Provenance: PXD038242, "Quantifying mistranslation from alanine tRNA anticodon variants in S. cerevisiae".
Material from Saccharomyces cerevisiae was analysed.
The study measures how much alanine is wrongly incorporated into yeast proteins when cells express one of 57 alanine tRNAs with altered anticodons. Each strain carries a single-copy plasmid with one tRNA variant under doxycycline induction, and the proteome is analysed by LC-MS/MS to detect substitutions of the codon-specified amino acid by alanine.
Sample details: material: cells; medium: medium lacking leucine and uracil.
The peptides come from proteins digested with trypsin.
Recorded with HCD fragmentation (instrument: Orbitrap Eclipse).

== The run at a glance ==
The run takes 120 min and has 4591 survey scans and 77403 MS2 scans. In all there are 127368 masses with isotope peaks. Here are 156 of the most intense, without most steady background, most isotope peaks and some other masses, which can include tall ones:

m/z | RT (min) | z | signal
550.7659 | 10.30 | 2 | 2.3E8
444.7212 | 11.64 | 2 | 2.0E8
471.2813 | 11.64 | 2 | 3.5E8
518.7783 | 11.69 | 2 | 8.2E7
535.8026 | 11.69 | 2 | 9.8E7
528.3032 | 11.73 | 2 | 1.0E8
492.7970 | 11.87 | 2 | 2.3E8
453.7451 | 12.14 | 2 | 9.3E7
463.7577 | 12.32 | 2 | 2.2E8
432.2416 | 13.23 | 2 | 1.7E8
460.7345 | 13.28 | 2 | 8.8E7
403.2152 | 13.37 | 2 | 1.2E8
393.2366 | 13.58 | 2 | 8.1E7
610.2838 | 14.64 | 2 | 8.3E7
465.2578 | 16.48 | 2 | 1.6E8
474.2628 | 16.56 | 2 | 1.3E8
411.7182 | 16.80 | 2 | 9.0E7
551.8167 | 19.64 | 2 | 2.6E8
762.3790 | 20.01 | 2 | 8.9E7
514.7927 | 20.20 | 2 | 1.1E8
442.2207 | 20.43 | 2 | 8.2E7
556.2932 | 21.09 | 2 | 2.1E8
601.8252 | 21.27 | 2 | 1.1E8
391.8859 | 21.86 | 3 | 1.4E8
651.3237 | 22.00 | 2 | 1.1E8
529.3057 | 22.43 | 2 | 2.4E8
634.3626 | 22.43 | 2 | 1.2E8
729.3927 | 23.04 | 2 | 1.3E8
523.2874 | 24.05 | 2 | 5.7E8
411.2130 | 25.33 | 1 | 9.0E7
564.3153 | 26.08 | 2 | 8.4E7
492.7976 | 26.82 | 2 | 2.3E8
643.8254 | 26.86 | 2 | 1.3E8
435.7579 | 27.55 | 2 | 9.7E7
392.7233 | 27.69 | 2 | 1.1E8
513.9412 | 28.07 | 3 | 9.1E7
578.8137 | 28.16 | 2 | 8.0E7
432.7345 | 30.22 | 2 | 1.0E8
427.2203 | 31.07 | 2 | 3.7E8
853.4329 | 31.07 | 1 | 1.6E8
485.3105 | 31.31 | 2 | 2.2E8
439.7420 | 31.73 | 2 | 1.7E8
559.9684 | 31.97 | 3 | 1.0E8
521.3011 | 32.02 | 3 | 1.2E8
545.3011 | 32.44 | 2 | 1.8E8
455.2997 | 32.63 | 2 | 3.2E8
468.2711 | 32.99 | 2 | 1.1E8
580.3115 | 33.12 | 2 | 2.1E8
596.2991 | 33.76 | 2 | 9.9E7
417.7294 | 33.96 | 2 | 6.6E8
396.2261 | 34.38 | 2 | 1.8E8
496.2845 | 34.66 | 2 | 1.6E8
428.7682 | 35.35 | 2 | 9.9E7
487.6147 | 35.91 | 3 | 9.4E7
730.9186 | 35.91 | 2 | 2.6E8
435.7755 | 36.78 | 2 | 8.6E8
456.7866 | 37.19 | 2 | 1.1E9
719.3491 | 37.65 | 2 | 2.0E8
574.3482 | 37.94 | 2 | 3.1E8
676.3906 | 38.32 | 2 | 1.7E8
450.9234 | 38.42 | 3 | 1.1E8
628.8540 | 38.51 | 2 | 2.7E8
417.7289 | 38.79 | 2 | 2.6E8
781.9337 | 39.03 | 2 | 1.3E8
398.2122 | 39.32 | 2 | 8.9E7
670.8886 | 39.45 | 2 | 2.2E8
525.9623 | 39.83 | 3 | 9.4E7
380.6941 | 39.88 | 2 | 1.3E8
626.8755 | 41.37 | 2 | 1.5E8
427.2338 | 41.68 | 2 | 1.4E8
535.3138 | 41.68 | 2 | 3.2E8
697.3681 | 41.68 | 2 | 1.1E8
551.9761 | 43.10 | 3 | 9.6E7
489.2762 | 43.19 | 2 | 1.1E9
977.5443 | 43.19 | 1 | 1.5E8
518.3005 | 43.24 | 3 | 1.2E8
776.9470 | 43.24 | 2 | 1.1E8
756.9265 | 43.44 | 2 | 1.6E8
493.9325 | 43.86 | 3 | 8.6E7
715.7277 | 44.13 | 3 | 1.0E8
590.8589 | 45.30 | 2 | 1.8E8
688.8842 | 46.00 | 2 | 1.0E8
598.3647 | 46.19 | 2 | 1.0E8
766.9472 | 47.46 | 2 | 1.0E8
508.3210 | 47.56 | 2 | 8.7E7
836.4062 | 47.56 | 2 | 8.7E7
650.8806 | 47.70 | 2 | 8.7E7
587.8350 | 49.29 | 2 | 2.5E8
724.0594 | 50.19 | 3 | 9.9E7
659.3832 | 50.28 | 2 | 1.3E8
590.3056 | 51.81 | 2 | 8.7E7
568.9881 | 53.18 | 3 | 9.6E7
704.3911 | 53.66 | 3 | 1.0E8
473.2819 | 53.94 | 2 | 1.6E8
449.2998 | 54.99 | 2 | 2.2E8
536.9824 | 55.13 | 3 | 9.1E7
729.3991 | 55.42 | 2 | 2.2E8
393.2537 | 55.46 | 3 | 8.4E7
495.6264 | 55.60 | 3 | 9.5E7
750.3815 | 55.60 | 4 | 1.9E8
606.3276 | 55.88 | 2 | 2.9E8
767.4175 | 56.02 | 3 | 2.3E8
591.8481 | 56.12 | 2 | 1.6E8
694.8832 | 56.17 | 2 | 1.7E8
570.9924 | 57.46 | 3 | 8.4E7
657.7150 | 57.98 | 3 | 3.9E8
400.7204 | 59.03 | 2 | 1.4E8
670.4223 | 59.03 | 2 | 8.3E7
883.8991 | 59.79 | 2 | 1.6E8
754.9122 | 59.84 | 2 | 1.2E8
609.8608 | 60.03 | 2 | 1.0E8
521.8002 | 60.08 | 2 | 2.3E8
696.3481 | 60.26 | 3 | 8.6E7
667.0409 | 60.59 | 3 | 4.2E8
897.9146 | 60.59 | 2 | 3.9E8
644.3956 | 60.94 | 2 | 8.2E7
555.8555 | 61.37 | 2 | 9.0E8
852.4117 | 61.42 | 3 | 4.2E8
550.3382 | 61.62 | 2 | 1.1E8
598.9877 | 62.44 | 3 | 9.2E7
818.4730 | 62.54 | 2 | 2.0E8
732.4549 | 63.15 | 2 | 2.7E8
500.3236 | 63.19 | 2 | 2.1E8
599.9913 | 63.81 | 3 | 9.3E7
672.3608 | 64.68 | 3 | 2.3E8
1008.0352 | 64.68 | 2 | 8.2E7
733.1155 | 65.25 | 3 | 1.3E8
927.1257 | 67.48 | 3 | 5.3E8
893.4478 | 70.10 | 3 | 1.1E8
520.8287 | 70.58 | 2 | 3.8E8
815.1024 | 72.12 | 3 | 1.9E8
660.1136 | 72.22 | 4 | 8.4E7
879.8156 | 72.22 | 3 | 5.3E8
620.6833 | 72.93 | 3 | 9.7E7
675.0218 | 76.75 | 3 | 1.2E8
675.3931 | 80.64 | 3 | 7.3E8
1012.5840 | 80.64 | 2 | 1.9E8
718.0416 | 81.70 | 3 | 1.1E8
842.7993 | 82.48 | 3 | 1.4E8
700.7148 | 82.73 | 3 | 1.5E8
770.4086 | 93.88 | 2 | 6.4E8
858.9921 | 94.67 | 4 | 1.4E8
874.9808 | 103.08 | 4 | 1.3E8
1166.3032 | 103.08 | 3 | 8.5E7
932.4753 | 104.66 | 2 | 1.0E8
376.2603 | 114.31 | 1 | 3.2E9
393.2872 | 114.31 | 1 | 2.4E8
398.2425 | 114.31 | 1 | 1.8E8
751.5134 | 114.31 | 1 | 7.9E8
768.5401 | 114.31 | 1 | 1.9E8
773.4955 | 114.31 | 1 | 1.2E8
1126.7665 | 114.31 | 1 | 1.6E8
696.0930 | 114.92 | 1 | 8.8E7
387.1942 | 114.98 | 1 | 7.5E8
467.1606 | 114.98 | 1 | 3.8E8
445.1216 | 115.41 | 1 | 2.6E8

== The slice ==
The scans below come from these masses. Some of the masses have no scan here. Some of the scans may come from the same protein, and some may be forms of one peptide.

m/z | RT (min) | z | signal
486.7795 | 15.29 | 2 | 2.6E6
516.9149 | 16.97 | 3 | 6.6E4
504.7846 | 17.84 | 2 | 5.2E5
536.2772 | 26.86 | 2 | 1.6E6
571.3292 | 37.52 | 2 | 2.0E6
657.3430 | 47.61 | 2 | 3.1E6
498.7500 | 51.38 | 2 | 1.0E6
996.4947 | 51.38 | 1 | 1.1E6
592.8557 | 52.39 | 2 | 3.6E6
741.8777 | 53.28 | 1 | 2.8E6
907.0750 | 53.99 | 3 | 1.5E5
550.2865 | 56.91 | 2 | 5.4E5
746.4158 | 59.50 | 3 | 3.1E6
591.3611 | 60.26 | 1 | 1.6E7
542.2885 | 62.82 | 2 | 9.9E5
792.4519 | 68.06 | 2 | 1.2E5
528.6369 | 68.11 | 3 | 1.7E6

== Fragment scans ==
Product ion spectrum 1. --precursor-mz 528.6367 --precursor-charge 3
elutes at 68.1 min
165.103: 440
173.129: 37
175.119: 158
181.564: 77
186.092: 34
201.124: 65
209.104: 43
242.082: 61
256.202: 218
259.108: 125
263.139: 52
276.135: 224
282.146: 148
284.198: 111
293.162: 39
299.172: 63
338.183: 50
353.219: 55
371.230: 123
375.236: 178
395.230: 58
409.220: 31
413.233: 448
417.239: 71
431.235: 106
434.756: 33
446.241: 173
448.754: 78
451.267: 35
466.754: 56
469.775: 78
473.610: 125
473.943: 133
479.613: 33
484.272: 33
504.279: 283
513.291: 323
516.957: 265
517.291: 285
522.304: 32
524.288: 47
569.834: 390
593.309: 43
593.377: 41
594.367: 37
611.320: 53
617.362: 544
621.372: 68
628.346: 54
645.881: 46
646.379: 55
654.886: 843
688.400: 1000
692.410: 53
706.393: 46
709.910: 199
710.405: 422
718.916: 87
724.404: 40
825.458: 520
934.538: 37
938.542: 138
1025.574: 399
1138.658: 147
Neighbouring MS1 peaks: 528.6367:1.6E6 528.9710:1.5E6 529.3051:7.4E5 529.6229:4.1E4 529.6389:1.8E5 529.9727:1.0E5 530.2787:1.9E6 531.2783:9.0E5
Best candidate: FQK[Acetyl]LSLHALESLR, almost certain
From: ADP-ribosylation factor guanine nucleotide-exchange factor SEC7 (SEC7, P11075)
Fragment matches: [(688.400, "y6"), (654.886, "y11++"), (617.362, "y5"), (825.458, "y7"), (413.233, "y7++"), (710.405, "y12-NH3++"), (1025.574, "y9"), (569.834, "y10++"), (513.291, "y9++"), (504.279, "y4"), (276.135, "b2"), (256.202, "int. K[Acetyl]L-CO"), (709.910, "y12-H2O++"), (375.236, "y3"), (446.241, "b3"), (175.119, "y1"), (1138.658, "y10"), (938.542, "y8"), (259.108, "b2-NH3"), (371.230, "int. K[Acetyl]LS"), (284.198, "int. K[Acetyl]L"), (718.916, "y12++"), (469.775, "y8++"), (448.754, "b7++"), (201.124, "int. LS"), (299.172, "int. QK[Acetyl]"), (353.219, "int. K[Acetyl]LS-H2O"), (646.379, "y11-NH3++"), (628.346, "b5-H2O"), (338.183, "int. SLH"), (645.881, "y11-H2O++"), (209.104, "int. HA"), (173.129, "int. LS-CO"), (451.267, "int. LSLH"), (484.272, "b8++"), (479.613, "y12+++"), (409.220, "int. SLHA")]

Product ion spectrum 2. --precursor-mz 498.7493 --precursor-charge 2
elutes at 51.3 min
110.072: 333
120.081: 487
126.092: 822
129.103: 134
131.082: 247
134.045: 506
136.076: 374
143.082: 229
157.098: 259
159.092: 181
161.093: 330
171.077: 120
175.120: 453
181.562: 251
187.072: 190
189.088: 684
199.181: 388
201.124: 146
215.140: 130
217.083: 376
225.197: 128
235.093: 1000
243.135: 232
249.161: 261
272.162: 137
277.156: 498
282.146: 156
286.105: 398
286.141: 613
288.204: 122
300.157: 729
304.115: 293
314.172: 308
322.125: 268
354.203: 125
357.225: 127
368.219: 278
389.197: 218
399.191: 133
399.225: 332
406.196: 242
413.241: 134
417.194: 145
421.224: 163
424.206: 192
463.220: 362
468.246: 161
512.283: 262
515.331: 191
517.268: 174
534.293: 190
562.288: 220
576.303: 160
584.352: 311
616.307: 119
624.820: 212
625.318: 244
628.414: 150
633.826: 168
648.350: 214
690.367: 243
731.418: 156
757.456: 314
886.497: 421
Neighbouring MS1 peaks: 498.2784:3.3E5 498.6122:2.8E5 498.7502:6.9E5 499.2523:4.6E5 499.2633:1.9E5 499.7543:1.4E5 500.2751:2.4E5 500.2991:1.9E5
Best candidate: VGELYLSTD, almost certain
From: ADP-ribosylation factor guanine nucleotide-exchange factor SEC7 (SEC7, P11075)
Fragment matches: [(235.093, "y2"), (300.157, "int. GEL"), (286.141, "b3"), (134.045, "y1"), (217.083, "y2-H2O"), (136.076, "Imm-Y"), (463.220, "int. GELY"), (399.225, "b4"), (304.115, "y3-H2O"), (322.125, "y3"), (157.098, "b2"), (406.196, "int. ELY"), (562.288, "b5"), (534.293, "a5"), (282.146, "int. GEL-H2O"), (129.103, "a2")]

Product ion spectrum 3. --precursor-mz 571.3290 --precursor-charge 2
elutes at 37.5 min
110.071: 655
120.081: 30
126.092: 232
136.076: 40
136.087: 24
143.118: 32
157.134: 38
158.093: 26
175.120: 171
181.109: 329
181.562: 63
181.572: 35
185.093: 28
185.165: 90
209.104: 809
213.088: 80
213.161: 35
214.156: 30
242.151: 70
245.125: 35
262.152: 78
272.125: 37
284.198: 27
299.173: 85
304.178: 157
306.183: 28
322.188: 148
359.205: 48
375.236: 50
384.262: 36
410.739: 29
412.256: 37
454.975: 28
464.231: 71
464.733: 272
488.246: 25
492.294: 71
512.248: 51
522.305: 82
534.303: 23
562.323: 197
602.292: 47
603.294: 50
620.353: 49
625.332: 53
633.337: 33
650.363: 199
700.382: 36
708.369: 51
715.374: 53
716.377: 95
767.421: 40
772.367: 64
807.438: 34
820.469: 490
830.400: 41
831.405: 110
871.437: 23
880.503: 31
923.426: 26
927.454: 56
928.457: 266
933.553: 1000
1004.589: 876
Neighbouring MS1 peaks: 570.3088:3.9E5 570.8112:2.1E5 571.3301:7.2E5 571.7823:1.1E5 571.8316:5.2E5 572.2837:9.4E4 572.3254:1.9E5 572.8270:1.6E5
Best candidate: HAIK[Acetyl]QFLSR, almost certain
From: ADP-ribosylation factor guanine nucleotide-exchange factor SEC7 (SEC7, P11075)
Fragment matches: [(933.553, "y7"), (1004.589, "y8"), (209.104, "b2"), (110.071, "Imm-H"), (820.469, "y6"), (181.109, "a2"), (126.092, "Imm-K(ac)-NH3"), (650.363, "y5"), (562.323, "p-H2O++"), (175.120, "y1"), (304.178, "b3-H2O"), (322.188, "b3"), (299.173, "int. K[Acetyl]Q"), (522.305, "y4"), (262.152, "y2"), (492.294, "b4"), (375.236, "y3"), (620.353, "b5"), (767.421, "b6"), (412.256, "int. IK[Acetyl]Q"), (245.125, "y2-NH3"), (633.337, "y5-NH3"), (143.118, "Imm-K(ac)"), (880.503, "b7"), (120.081, "Imm-F"), (410.739, "y6++"), (284.198, "int. IK[Acetyl]"), (158.093, "y1-NH3")]
Further peaks fit a co-eluting peptide: GDVVM[Oxidation]IYSSR, charge 2, m/z 571.78; its peaks: b3 272.125, y4 512.248, y5 625.332, y6 772.367, y7 871.437

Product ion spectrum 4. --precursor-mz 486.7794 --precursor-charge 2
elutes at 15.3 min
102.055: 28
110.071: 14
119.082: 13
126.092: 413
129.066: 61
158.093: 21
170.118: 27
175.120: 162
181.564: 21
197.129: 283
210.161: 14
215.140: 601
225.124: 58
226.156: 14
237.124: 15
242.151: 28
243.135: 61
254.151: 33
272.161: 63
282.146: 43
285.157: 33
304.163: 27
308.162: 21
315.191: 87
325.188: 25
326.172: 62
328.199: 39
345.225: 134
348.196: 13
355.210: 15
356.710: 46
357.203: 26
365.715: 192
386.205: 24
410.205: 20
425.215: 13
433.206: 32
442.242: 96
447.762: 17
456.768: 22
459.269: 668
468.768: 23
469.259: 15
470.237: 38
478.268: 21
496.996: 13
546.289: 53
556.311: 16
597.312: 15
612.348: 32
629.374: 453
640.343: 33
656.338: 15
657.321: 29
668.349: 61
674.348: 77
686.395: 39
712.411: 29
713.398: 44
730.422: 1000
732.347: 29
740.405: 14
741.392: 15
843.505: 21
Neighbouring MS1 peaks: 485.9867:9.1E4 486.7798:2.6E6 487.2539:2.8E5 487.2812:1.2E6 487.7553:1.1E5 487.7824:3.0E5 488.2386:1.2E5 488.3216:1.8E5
Best candidate: EITK[Acetyl]NK[Acetyl]R, highly likely
From: ADP-ribosylation factor guanine nucleotide-exchange factor SEC7 (SEC7, P11075)
Fragment matches: [(730.422, "y5"), (459.269, "y3"), (215.140, "a2"), (629.374, "y4"), (126.092, "Imm-K(ac)-NH3"), (365.715, "y5++"), (175.120, "y1"), (345.225, "y2"), (442.242, "y3-NH3"), (315.191, "y4++"), (272.161, "int. TK[Acetyl]"), (326.172, "b3-H2O"), (243.135, "b2"), (225.124, "b2-H2O"), (356.710, "y5-H2O++"), (713.398, "y5-NH3"), (328.199, "y2-NH3"), (254.151, "int. TK[Acetyl]-H2O"), (285.157, "int. K[Acetyl]N"), (612.348, "y4-NH3"), (712.411, "y5-H2O"), (102.055, "a1"), (357.203, "y5-NH3++"), (386.205, "int. TK[Acetyl]N"), (478.268, "p-NH3++"), (158.093, "y1-NH3"), (843.505, "y6"), (556.311, "int. TK[Acetyl]NK[Acetyl]")]

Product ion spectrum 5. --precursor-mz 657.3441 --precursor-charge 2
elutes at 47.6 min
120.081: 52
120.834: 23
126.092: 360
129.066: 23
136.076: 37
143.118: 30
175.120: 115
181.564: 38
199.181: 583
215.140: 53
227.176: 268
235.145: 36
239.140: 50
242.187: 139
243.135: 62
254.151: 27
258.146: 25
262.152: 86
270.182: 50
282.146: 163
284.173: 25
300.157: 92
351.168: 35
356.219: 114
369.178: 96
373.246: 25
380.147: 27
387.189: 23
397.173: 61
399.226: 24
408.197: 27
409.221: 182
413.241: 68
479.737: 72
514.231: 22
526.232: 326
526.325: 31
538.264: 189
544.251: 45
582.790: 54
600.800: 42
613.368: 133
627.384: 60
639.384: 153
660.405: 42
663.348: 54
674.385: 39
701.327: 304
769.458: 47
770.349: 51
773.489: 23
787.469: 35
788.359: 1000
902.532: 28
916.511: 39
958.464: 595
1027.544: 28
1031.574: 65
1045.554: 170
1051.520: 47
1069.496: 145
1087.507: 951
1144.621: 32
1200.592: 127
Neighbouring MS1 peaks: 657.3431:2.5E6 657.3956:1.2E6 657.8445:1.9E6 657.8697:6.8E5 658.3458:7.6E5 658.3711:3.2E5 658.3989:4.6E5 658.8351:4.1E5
Best candidate: LLEK[Acetyl]SYEFSR, almost certain
From: ADP-ribosylation factor guanine nucleotide-exchange factor SEC7 (SEC7, P11075)
Fragment matches: [(788.359, "y6"), (1087.507, "y8"), (958.464, "y7"), (199.181, "a2"), (126.092, "Imm-K(ac)-NH3"), (701.327, "y5"), (227.176, "b2"), (538.264, "y4"), (409.221, "y3"), (282.146, "int. EK[Acetyl]-H2O"), (1069.496, "y8-H2O"), (1200.592, "y9"), (175.120, "y1"), (356.219, "b3"), (369.178, "int. EK[Acetyl]S-H2O"), (300.157, "int. EK[Acetyl]"), (262.152, "y2"), (479.737, "y7++"), (413.241, "int. LEK[Acetyl]"), (243.135, "int. LE"), (215.140, "int. LE-CO"), (120.081, "Imm-F"), (770.349, "y6-H2O"), (600.800, "y9++"), (136.076, "Imm-Y"), (351.168, "y5++"), (526.325, "b4"), (143.118, "Imm-K(ac)"), (380.147, "int. SYE"), (258.146, "int. K[Acetyl]S"), (387.189, "int. EK[Acetyl]S")]

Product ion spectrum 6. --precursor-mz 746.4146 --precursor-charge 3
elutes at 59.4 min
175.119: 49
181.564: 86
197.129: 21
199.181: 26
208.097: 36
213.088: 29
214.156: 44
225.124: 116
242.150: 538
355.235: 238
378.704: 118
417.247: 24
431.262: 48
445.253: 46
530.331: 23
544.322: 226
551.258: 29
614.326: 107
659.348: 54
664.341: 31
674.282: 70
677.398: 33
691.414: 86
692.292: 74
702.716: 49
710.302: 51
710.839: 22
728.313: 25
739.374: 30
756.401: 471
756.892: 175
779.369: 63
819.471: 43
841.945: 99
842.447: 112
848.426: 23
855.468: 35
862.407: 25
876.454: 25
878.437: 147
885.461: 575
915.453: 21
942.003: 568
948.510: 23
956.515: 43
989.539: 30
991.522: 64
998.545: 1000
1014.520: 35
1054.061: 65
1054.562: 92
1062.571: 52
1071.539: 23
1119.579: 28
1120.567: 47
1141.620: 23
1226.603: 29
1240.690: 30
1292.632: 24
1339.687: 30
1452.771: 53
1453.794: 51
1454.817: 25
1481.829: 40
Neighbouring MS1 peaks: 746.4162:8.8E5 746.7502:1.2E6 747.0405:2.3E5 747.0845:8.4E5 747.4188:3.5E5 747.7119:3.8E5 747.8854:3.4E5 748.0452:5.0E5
Best candidate: LQLISK[Acetyl]GIDRDTVPDVAQAR, almost certain
From: ADP-ribosylation factor guanine nucleotide-exchange factor SEC7 (SEC7, P11075)
Fragment matches: [(998.545, "y18++"), (885.461, "y16++"), (942.003, "y17++"), (242.150, "b2"), (756.401, "y7"), (355.235, "b3"), (544.322, "y5"), (756.892, "y14++"), (378.704, "y7++"), (225.124, "b2-NH3"), (842.447, "y15++ isotope"), (614.326, "y11++"), (841.945, "y15++"), (1054.562, "y19-NH3++ isotope"), (1054.061, "y19-NH3++"), (659.348, "y6"), (1062.571, "y19++"), (175.119, "y1"), (445.253, "y4"), (214.156, "a2"), (956.515, "y9"), (1481.829, "b13"), (855.468, "y8"), (739.374, "y7-NH3"), (989.539, "y18-H2O++"), (213.088, "int. PD"), (876.454, "y16-H2O++"), (1071.539, "y10"), (197.129, "int. VP")]

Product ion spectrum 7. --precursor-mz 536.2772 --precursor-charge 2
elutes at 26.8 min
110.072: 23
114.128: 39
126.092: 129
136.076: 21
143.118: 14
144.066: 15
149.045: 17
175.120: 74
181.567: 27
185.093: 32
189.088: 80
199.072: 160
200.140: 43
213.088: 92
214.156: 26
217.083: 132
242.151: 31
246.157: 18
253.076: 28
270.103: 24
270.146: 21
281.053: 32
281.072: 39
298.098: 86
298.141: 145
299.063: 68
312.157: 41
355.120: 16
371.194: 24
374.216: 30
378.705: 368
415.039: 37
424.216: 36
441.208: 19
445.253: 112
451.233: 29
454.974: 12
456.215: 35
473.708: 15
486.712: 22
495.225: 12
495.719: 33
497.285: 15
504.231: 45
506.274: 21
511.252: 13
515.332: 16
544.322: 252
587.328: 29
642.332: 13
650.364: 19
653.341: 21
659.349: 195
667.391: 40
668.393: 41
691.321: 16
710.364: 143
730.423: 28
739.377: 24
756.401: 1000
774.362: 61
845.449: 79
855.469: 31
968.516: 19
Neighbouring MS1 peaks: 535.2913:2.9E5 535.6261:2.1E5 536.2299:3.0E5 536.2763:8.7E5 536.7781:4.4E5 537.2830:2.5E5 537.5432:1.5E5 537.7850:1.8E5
Against scan 6, this peptide measures about 1165.68 Da lighter. Recurring here: scan 6's y1, y4, y5, y6, y7, y7++ and y8.
Best candidate: DTVPDVAQAR, almost certain
From: ADP-ribosylation factor guanine nucleotide-exchange factor SEC7 (SEC7, P11075)
Fragment matches: [(756.401, "y7"), (378.705, "y7++"), (544.322, "y5"), (659.349, "y6"), (199.072, "b2-H2O"), (298.141, "b3-H2O"), (217.083, "b2"), (445.253, "y4"), (213.088, "int. PD"), (189.088, "a2"), (175.120, "y1"), (312.157, "int. VPD"), (185.093, "int. PD-CO"), (855.469, "y8"), (374.216, "y3"), (739.377, "y7-NH3"), (246.157, "y2"), (511.252, "int. PDVAQ")]

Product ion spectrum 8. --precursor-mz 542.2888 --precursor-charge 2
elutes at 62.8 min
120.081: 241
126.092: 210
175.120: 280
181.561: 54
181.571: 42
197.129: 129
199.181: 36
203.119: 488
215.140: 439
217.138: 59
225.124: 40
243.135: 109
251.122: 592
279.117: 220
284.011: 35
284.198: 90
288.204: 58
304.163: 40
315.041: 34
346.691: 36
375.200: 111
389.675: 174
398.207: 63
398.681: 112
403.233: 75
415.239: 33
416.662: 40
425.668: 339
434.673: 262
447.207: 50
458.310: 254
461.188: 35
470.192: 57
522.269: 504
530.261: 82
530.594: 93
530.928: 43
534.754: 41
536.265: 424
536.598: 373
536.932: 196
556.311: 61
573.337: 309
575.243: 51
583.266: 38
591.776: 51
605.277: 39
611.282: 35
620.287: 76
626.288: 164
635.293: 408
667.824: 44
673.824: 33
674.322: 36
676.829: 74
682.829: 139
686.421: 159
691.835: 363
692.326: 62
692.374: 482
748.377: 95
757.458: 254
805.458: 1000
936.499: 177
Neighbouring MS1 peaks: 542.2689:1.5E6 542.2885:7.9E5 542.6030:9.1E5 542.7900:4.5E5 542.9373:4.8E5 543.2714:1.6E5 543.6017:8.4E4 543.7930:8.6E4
Best candidate: FMLK[Acetyl]FAER, almost certain
From: ADP-ribosylation factor guanine nucleotide-exchange factor SEC7 (SEC7, P11075)
Fragment matches: [(805.458, "y6"), (251.122, "a2"), (522.269, "y4"), (692.374, "y5"), (175.120, "y1"), (120.081, "Imm-F"), (279.117, "b2"), (126.092, "Imm-K(ac)-NH3"), (936.499, "y7"), (375.200, "y3"), (403.233, "y6++"), (304.163, "y2"), (346.691, "y5++"), (415.239, "int. MLK[Acetyl]")]

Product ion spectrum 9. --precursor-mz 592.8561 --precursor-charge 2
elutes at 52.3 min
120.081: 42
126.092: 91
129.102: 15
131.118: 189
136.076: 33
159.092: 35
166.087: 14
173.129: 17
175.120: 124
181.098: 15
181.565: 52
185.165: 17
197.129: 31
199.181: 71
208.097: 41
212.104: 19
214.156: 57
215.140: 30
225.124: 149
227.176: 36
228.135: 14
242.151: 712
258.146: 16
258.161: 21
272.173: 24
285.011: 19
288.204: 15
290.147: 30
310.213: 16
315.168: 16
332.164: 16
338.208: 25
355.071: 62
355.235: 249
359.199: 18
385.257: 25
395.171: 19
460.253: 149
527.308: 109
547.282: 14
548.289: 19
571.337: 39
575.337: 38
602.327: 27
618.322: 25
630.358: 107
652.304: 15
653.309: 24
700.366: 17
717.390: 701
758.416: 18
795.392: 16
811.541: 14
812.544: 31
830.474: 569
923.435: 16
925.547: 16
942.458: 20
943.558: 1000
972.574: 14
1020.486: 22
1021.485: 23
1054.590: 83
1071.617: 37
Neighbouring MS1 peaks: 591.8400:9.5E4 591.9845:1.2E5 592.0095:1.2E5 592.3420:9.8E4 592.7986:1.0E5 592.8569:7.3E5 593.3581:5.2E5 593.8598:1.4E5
Compared with scan 6, the neutral mass is about 1052.52 Da lighter. Shared peaks include scan 6's b2, b3 and y1. Shifted by that mass, divided by the ion's charge: that scan's y16++ to 359.199 (y6++ here).
Best candidate: LQLISK[Acetyl]GIDR, almost certain
From: ADP-ribosylation factor guanine nucleotide-exchange factor SEC7 (SEC7, P11075)
Fragment matches: [(943.558, "y8"), (242.151, "b2"), (717.390, "y6"), (830.474, "y7"), (355.235, "b3"), (460.253, "y4"), (225.124, "b2-NH3"), (175.120, "y1"), (527.308, "y9-H2O++"), (630.358, "y5"), (126.092, "Imm-K(ac)-NH3"), (1054.590, "y9-NH3"), (199.181, "int. LI-CO"), (214.156, "a2"), (1071.617, "y9"), (227.176, "int. LI"), (290.147, "y2"), (338.208, "b3-NH3"), (359.199, "y6++"), (700.366, "y6-NH3"), (925.547, "y8-H2O"), (315.168, "int. SK[Acetyl]G"), (258.146, "int. SK[Acetyl]"), (228.135, "int. K[Acetyl]G")]

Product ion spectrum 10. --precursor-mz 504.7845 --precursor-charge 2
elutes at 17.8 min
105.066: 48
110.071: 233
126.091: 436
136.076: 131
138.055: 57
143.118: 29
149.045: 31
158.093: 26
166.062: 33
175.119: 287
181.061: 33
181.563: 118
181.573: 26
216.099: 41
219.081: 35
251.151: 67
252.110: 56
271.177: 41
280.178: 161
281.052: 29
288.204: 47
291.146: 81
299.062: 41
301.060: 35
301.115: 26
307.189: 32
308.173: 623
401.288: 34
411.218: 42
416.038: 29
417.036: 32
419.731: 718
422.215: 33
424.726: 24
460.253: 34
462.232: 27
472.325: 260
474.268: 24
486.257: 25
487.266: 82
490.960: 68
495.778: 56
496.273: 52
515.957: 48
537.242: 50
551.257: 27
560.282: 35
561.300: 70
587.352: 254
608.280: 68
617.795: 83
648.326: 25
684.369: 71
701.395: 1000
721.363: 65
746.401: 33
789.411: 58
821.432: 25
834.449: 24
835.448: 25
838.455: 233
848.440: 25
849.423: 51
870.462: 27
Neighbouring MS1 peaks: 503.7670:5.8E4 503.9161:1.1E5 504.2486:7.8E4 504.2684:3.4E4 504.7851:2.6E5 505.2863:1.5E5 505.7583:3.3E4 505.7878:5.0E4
Best candidate: K[Acetyl]HNDALLR, almost certain
From: ADP-ribosylation factor guanine nucleotide-exchange factor SEC7 (SEC7, P11075)
Fragment matches: [(701.395, "y6"), (419.731, "y7++"), (308.173, "b2"), (126.091, "Imm-K(ac)-NH3"), (175.119, "y1"), (472.325, "y4"), (587.352, "y5"), (838.455, "y7"), (110.071, "Imm-H"), (280.178, "a2"), (291.146, "b2-NH3"), (684.369, "y6-NH3"), (608.280, "b5"), (721.363, "b6"), (495.778, "p-H2O++"), (252.110, "int. HN"), (496.273, "p-NH3++"), (537.242, "b4"), (288.204, "y2"), (411.218, "y7-NH3++"), (271.177, "y2-NH3"), (401.288, "y3"), (422.215, "b3"), (143.118, "a1"), (301.115, "int. NDA"), (158.093, "y1-NH3"), (835.448, "b7 isotope"), (821.432, "y7-NH3"), (834.449, "b7")]

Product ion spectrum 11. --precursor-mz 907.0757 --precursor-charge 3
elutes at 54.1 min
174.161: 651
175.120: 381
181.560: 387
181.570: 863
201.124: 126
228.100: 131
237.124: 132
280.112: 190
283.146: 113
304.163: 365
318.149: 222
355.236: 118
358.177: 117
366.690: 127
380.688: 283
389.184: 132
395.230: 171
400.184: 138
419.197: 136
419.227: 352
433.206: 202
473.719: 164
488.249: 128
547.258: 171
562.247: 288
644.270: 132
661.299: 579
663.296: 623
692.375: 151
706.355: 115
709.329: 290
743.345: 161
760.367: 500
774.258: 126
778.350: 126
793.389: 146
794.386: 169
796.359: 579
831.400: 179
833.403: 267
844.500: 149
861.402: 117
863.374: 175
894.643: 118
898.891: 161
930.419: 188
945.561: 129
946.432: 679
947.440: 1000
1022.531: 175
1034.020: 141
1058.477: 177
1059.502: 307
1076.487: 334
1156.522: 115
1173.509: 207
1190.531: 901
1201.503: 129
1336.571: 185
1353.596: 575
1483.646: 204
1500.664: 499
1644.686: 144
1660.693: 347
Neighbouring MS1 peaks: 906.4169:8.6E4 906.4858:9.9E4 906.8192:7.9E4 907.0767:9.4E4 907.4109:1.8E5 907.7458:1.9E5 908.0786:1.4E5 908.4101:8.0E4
Best candidate: K[Acetyl]M[Oxidation]TQNVADIC[Carbamidomethyl]FYNENK[Acetyl]TEEER, highly likely; [Acetyl]-KM[Oxidation]TQNVADIC[Carbamidomethyl]FYNENK[Acetyl]TEEER, less likely
From: ADP-ribosylation factor guanine nucleotide-exchange factor SEC7 (SEC7, P11075)
Fragment matches for the leading candidate: [(947.440, "y7"), (1190.531, "y9"), (946.432, "b8"), (663.296, "y5"), (661.299, "b5"), (1353.596, "y10"), (760.367, "b6"), (1500.664, "y11"), (175.120, "y1"), (304.163, "y2"), (1660.693, "y12"), (1076.487, "y8"), (562.247, "y4"), (380.688, "b6++"), (833.403, "y6"), (318.149, "b2"), (1173.509, "y9-NH3"), (1483.646, "y11-NH3"), (433.206, "y3"), (930.419, "y7-NH3"), (1336.571, "y10-NH3"), (831.400, "b7"), (1058.477, "y8-H2O"), (547.258, "b4"), (473.719, "b8++"), (743.345, "b6-NH3"), (400.184, "int. NVAD"), (419.197, "b3"), (644.270, "b5-NH3")]

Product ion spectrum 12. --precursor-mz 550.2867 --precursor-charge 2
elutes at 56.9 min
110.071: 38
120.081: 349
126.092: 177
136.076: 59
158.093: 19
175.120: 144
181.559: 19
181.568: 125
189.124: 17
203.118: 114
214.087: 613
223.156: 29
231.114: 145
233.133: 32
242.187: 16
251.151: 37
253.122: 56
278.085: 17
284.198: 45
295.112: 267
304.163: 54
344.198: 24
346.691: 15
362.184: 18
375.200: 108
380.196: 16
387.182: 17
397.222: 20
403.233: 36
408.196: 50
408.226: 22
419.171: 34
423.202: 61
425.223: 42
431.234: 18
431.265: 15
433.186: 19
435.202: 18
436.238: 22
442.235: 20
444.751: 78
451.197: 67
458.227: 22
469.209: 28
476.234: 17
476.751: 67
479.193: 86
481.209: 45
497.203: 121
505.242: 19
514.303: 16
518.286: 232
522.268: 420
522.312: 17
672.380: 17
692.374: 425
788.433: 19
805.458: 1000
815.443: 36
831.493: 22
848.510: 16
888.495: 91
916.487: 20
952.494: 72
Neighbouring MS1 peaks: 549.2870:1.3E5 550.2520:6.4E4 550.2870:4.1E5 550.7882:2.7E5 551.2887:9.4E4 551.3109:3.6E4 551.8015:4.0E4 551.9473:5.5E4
Against scan 8, this peptide measures about 16.00 Da heavier. Shared peaks include that scan's y1, y2, y3, y4, y5, y5++, y6 and y6++. Shifted by that mass: that scan's b2 to 295.112, y7 to 952.494.
Best candidate: FM[Oxidation]LK[Acetyl]FAER, almost certain
From: ADP-ribosylation factor guanine nucleotide-exchange factor SEC7 (SEC7, P11075)
Fragment matches: [(805.458, "y6"), (692.374, "y5"), (522.268, "y4"), (120.081, "Imm-F"), (295.112, "b2"), (518.286, "p-CH4SO++"), (126.092, "Imm-K(ac)-NH3"), (231.114, "b2-CH4SO"), (175.120, "y1"), (375.200, "y3"), (888.495, "y7-CH4SO"), (444.751, "y7-CH4SO++"), (952.494, "y7"), (476.751, "y7++"), (253.122, "y4-NH3++"), (304.163, "y2"), (408.196, "b3"), (284.198, "int. LK[Acetyl]"), (403.233, "y6++"), (344.198, "b3-CH4SO"), (788.433, "y6-NH3"), (505.242, "y4-NH3"), (158.093, "y1-NH3"), (431.234, "int. M[Oxidation]LK[Acetyl]"), (514.303, "b4-CH4SO"), (431.265, "int. LK[Acetyl]F"), (346.691, "y5++")]

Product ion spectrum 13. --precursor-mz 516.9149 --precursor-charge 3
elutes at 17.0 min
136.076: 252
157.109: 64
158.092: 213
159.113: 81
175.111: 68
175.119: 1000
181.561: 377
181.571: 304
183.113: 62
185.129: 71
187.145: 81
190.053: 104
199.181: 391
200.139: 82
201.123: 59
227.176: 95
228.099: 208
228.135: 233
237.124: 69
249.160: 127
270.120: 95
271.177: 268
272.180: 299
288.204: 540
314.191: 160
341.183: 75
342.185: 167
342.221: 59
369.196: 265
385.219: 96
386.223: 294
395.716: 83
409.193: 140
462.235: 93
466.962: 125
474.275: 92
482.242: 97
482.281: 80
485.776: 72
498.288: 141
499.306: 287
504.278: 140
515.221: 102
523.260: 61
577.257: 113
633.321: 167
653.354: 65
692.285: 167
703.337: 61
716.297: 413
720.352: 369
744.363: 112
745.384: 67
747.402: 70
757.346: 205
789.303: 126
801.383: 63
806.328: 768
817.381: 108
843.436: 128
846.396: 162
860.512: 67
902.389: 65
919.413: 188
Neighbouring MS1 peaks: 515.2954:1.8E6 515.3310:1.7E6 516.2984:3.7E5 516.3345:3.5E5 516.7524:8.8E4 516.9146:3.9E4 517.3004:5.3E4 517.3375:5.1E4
Best candidate: RENDSNISETVER, highly likely
From: ADP-ribosylation factor guanine nucleotide-exchange factor SEC7 (SEC7, P11075)
Fragment matches: [(175.119, "y1"), (716.297, "b6"), (720.352, "y6"), (158.092, "y1-NH3"), (633.321, "y5"), (504.278, "y4"), (515.221, "b4"), (385.219, "y3-H2O"), (157.109, "y1-H2O")]
Further peaks fit a co-eluting peptide: LLNDDEASR, charge 2, m/z 516.75; its peaks: b2 227.176, y5 577.257, y6 692.285, y7 806.328, y8 919.413

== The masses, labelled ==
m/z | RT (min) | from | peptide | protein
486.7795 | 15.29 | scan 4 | EITK[Acetyl]NK[Acetyl]R | SEC7
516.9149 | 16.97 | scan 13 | RENDSNISETVER | SEC7
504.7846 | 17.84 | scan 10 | K[Acetyl]HNDALLR | SEC7
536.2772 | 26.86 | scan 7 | DTVPDVAQAR | SEC7
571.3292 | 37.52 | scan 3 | HAIK[Acetyl]QFLSR | SEC7
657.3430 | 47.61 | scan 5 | LLEK[Acetyl]SYEFSR | SEC7
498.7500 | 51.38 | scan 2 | VGELYLSTD | SEC7
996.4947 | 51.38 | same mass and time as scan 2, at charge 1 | VGELYLSTD | SEC7
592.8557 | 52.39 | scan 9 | LQLISK[Acetyl]GIDR | SEC7
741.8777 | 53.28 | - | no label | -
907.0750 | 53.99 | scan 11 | K[Acetyl]M[Oxidation]TQNVADIC[Carbamidomethyl]FYNENK[Acetyl]TEEER (site uncertain) | SEC7
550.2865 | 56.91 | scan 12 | FM[Oxidation]LK[Acetyl]FAER | SEC7
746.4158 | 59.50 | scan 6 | LQLISK[Acetyl]GIDRDTVPDVAQAR | SEC7
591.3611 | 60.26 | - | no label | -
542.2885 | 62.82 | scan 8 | FMLK[Acetyl]FAER | SEC7
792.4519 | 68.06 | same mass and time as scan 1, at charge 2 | FQK[Acetyl]LSLHALESLR | SEC7
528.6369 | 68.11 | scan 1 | FQK[Acetyl]LSLHALESLR | SEC7

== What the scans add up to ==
- Scans 1, 2, 3, 4, 5, 6, 7, 8, 9, 10, 11, 12 and 13: 12 peptides of ADP-ribosylation factor guanine nucleotide-exchange factor SEC7 (SEC7, P11075). These scans cover residues 930-937, 1194-1213, 1478-1526, 1734-1746, 1856-1865 and 1992-2009 of its 2009 residues.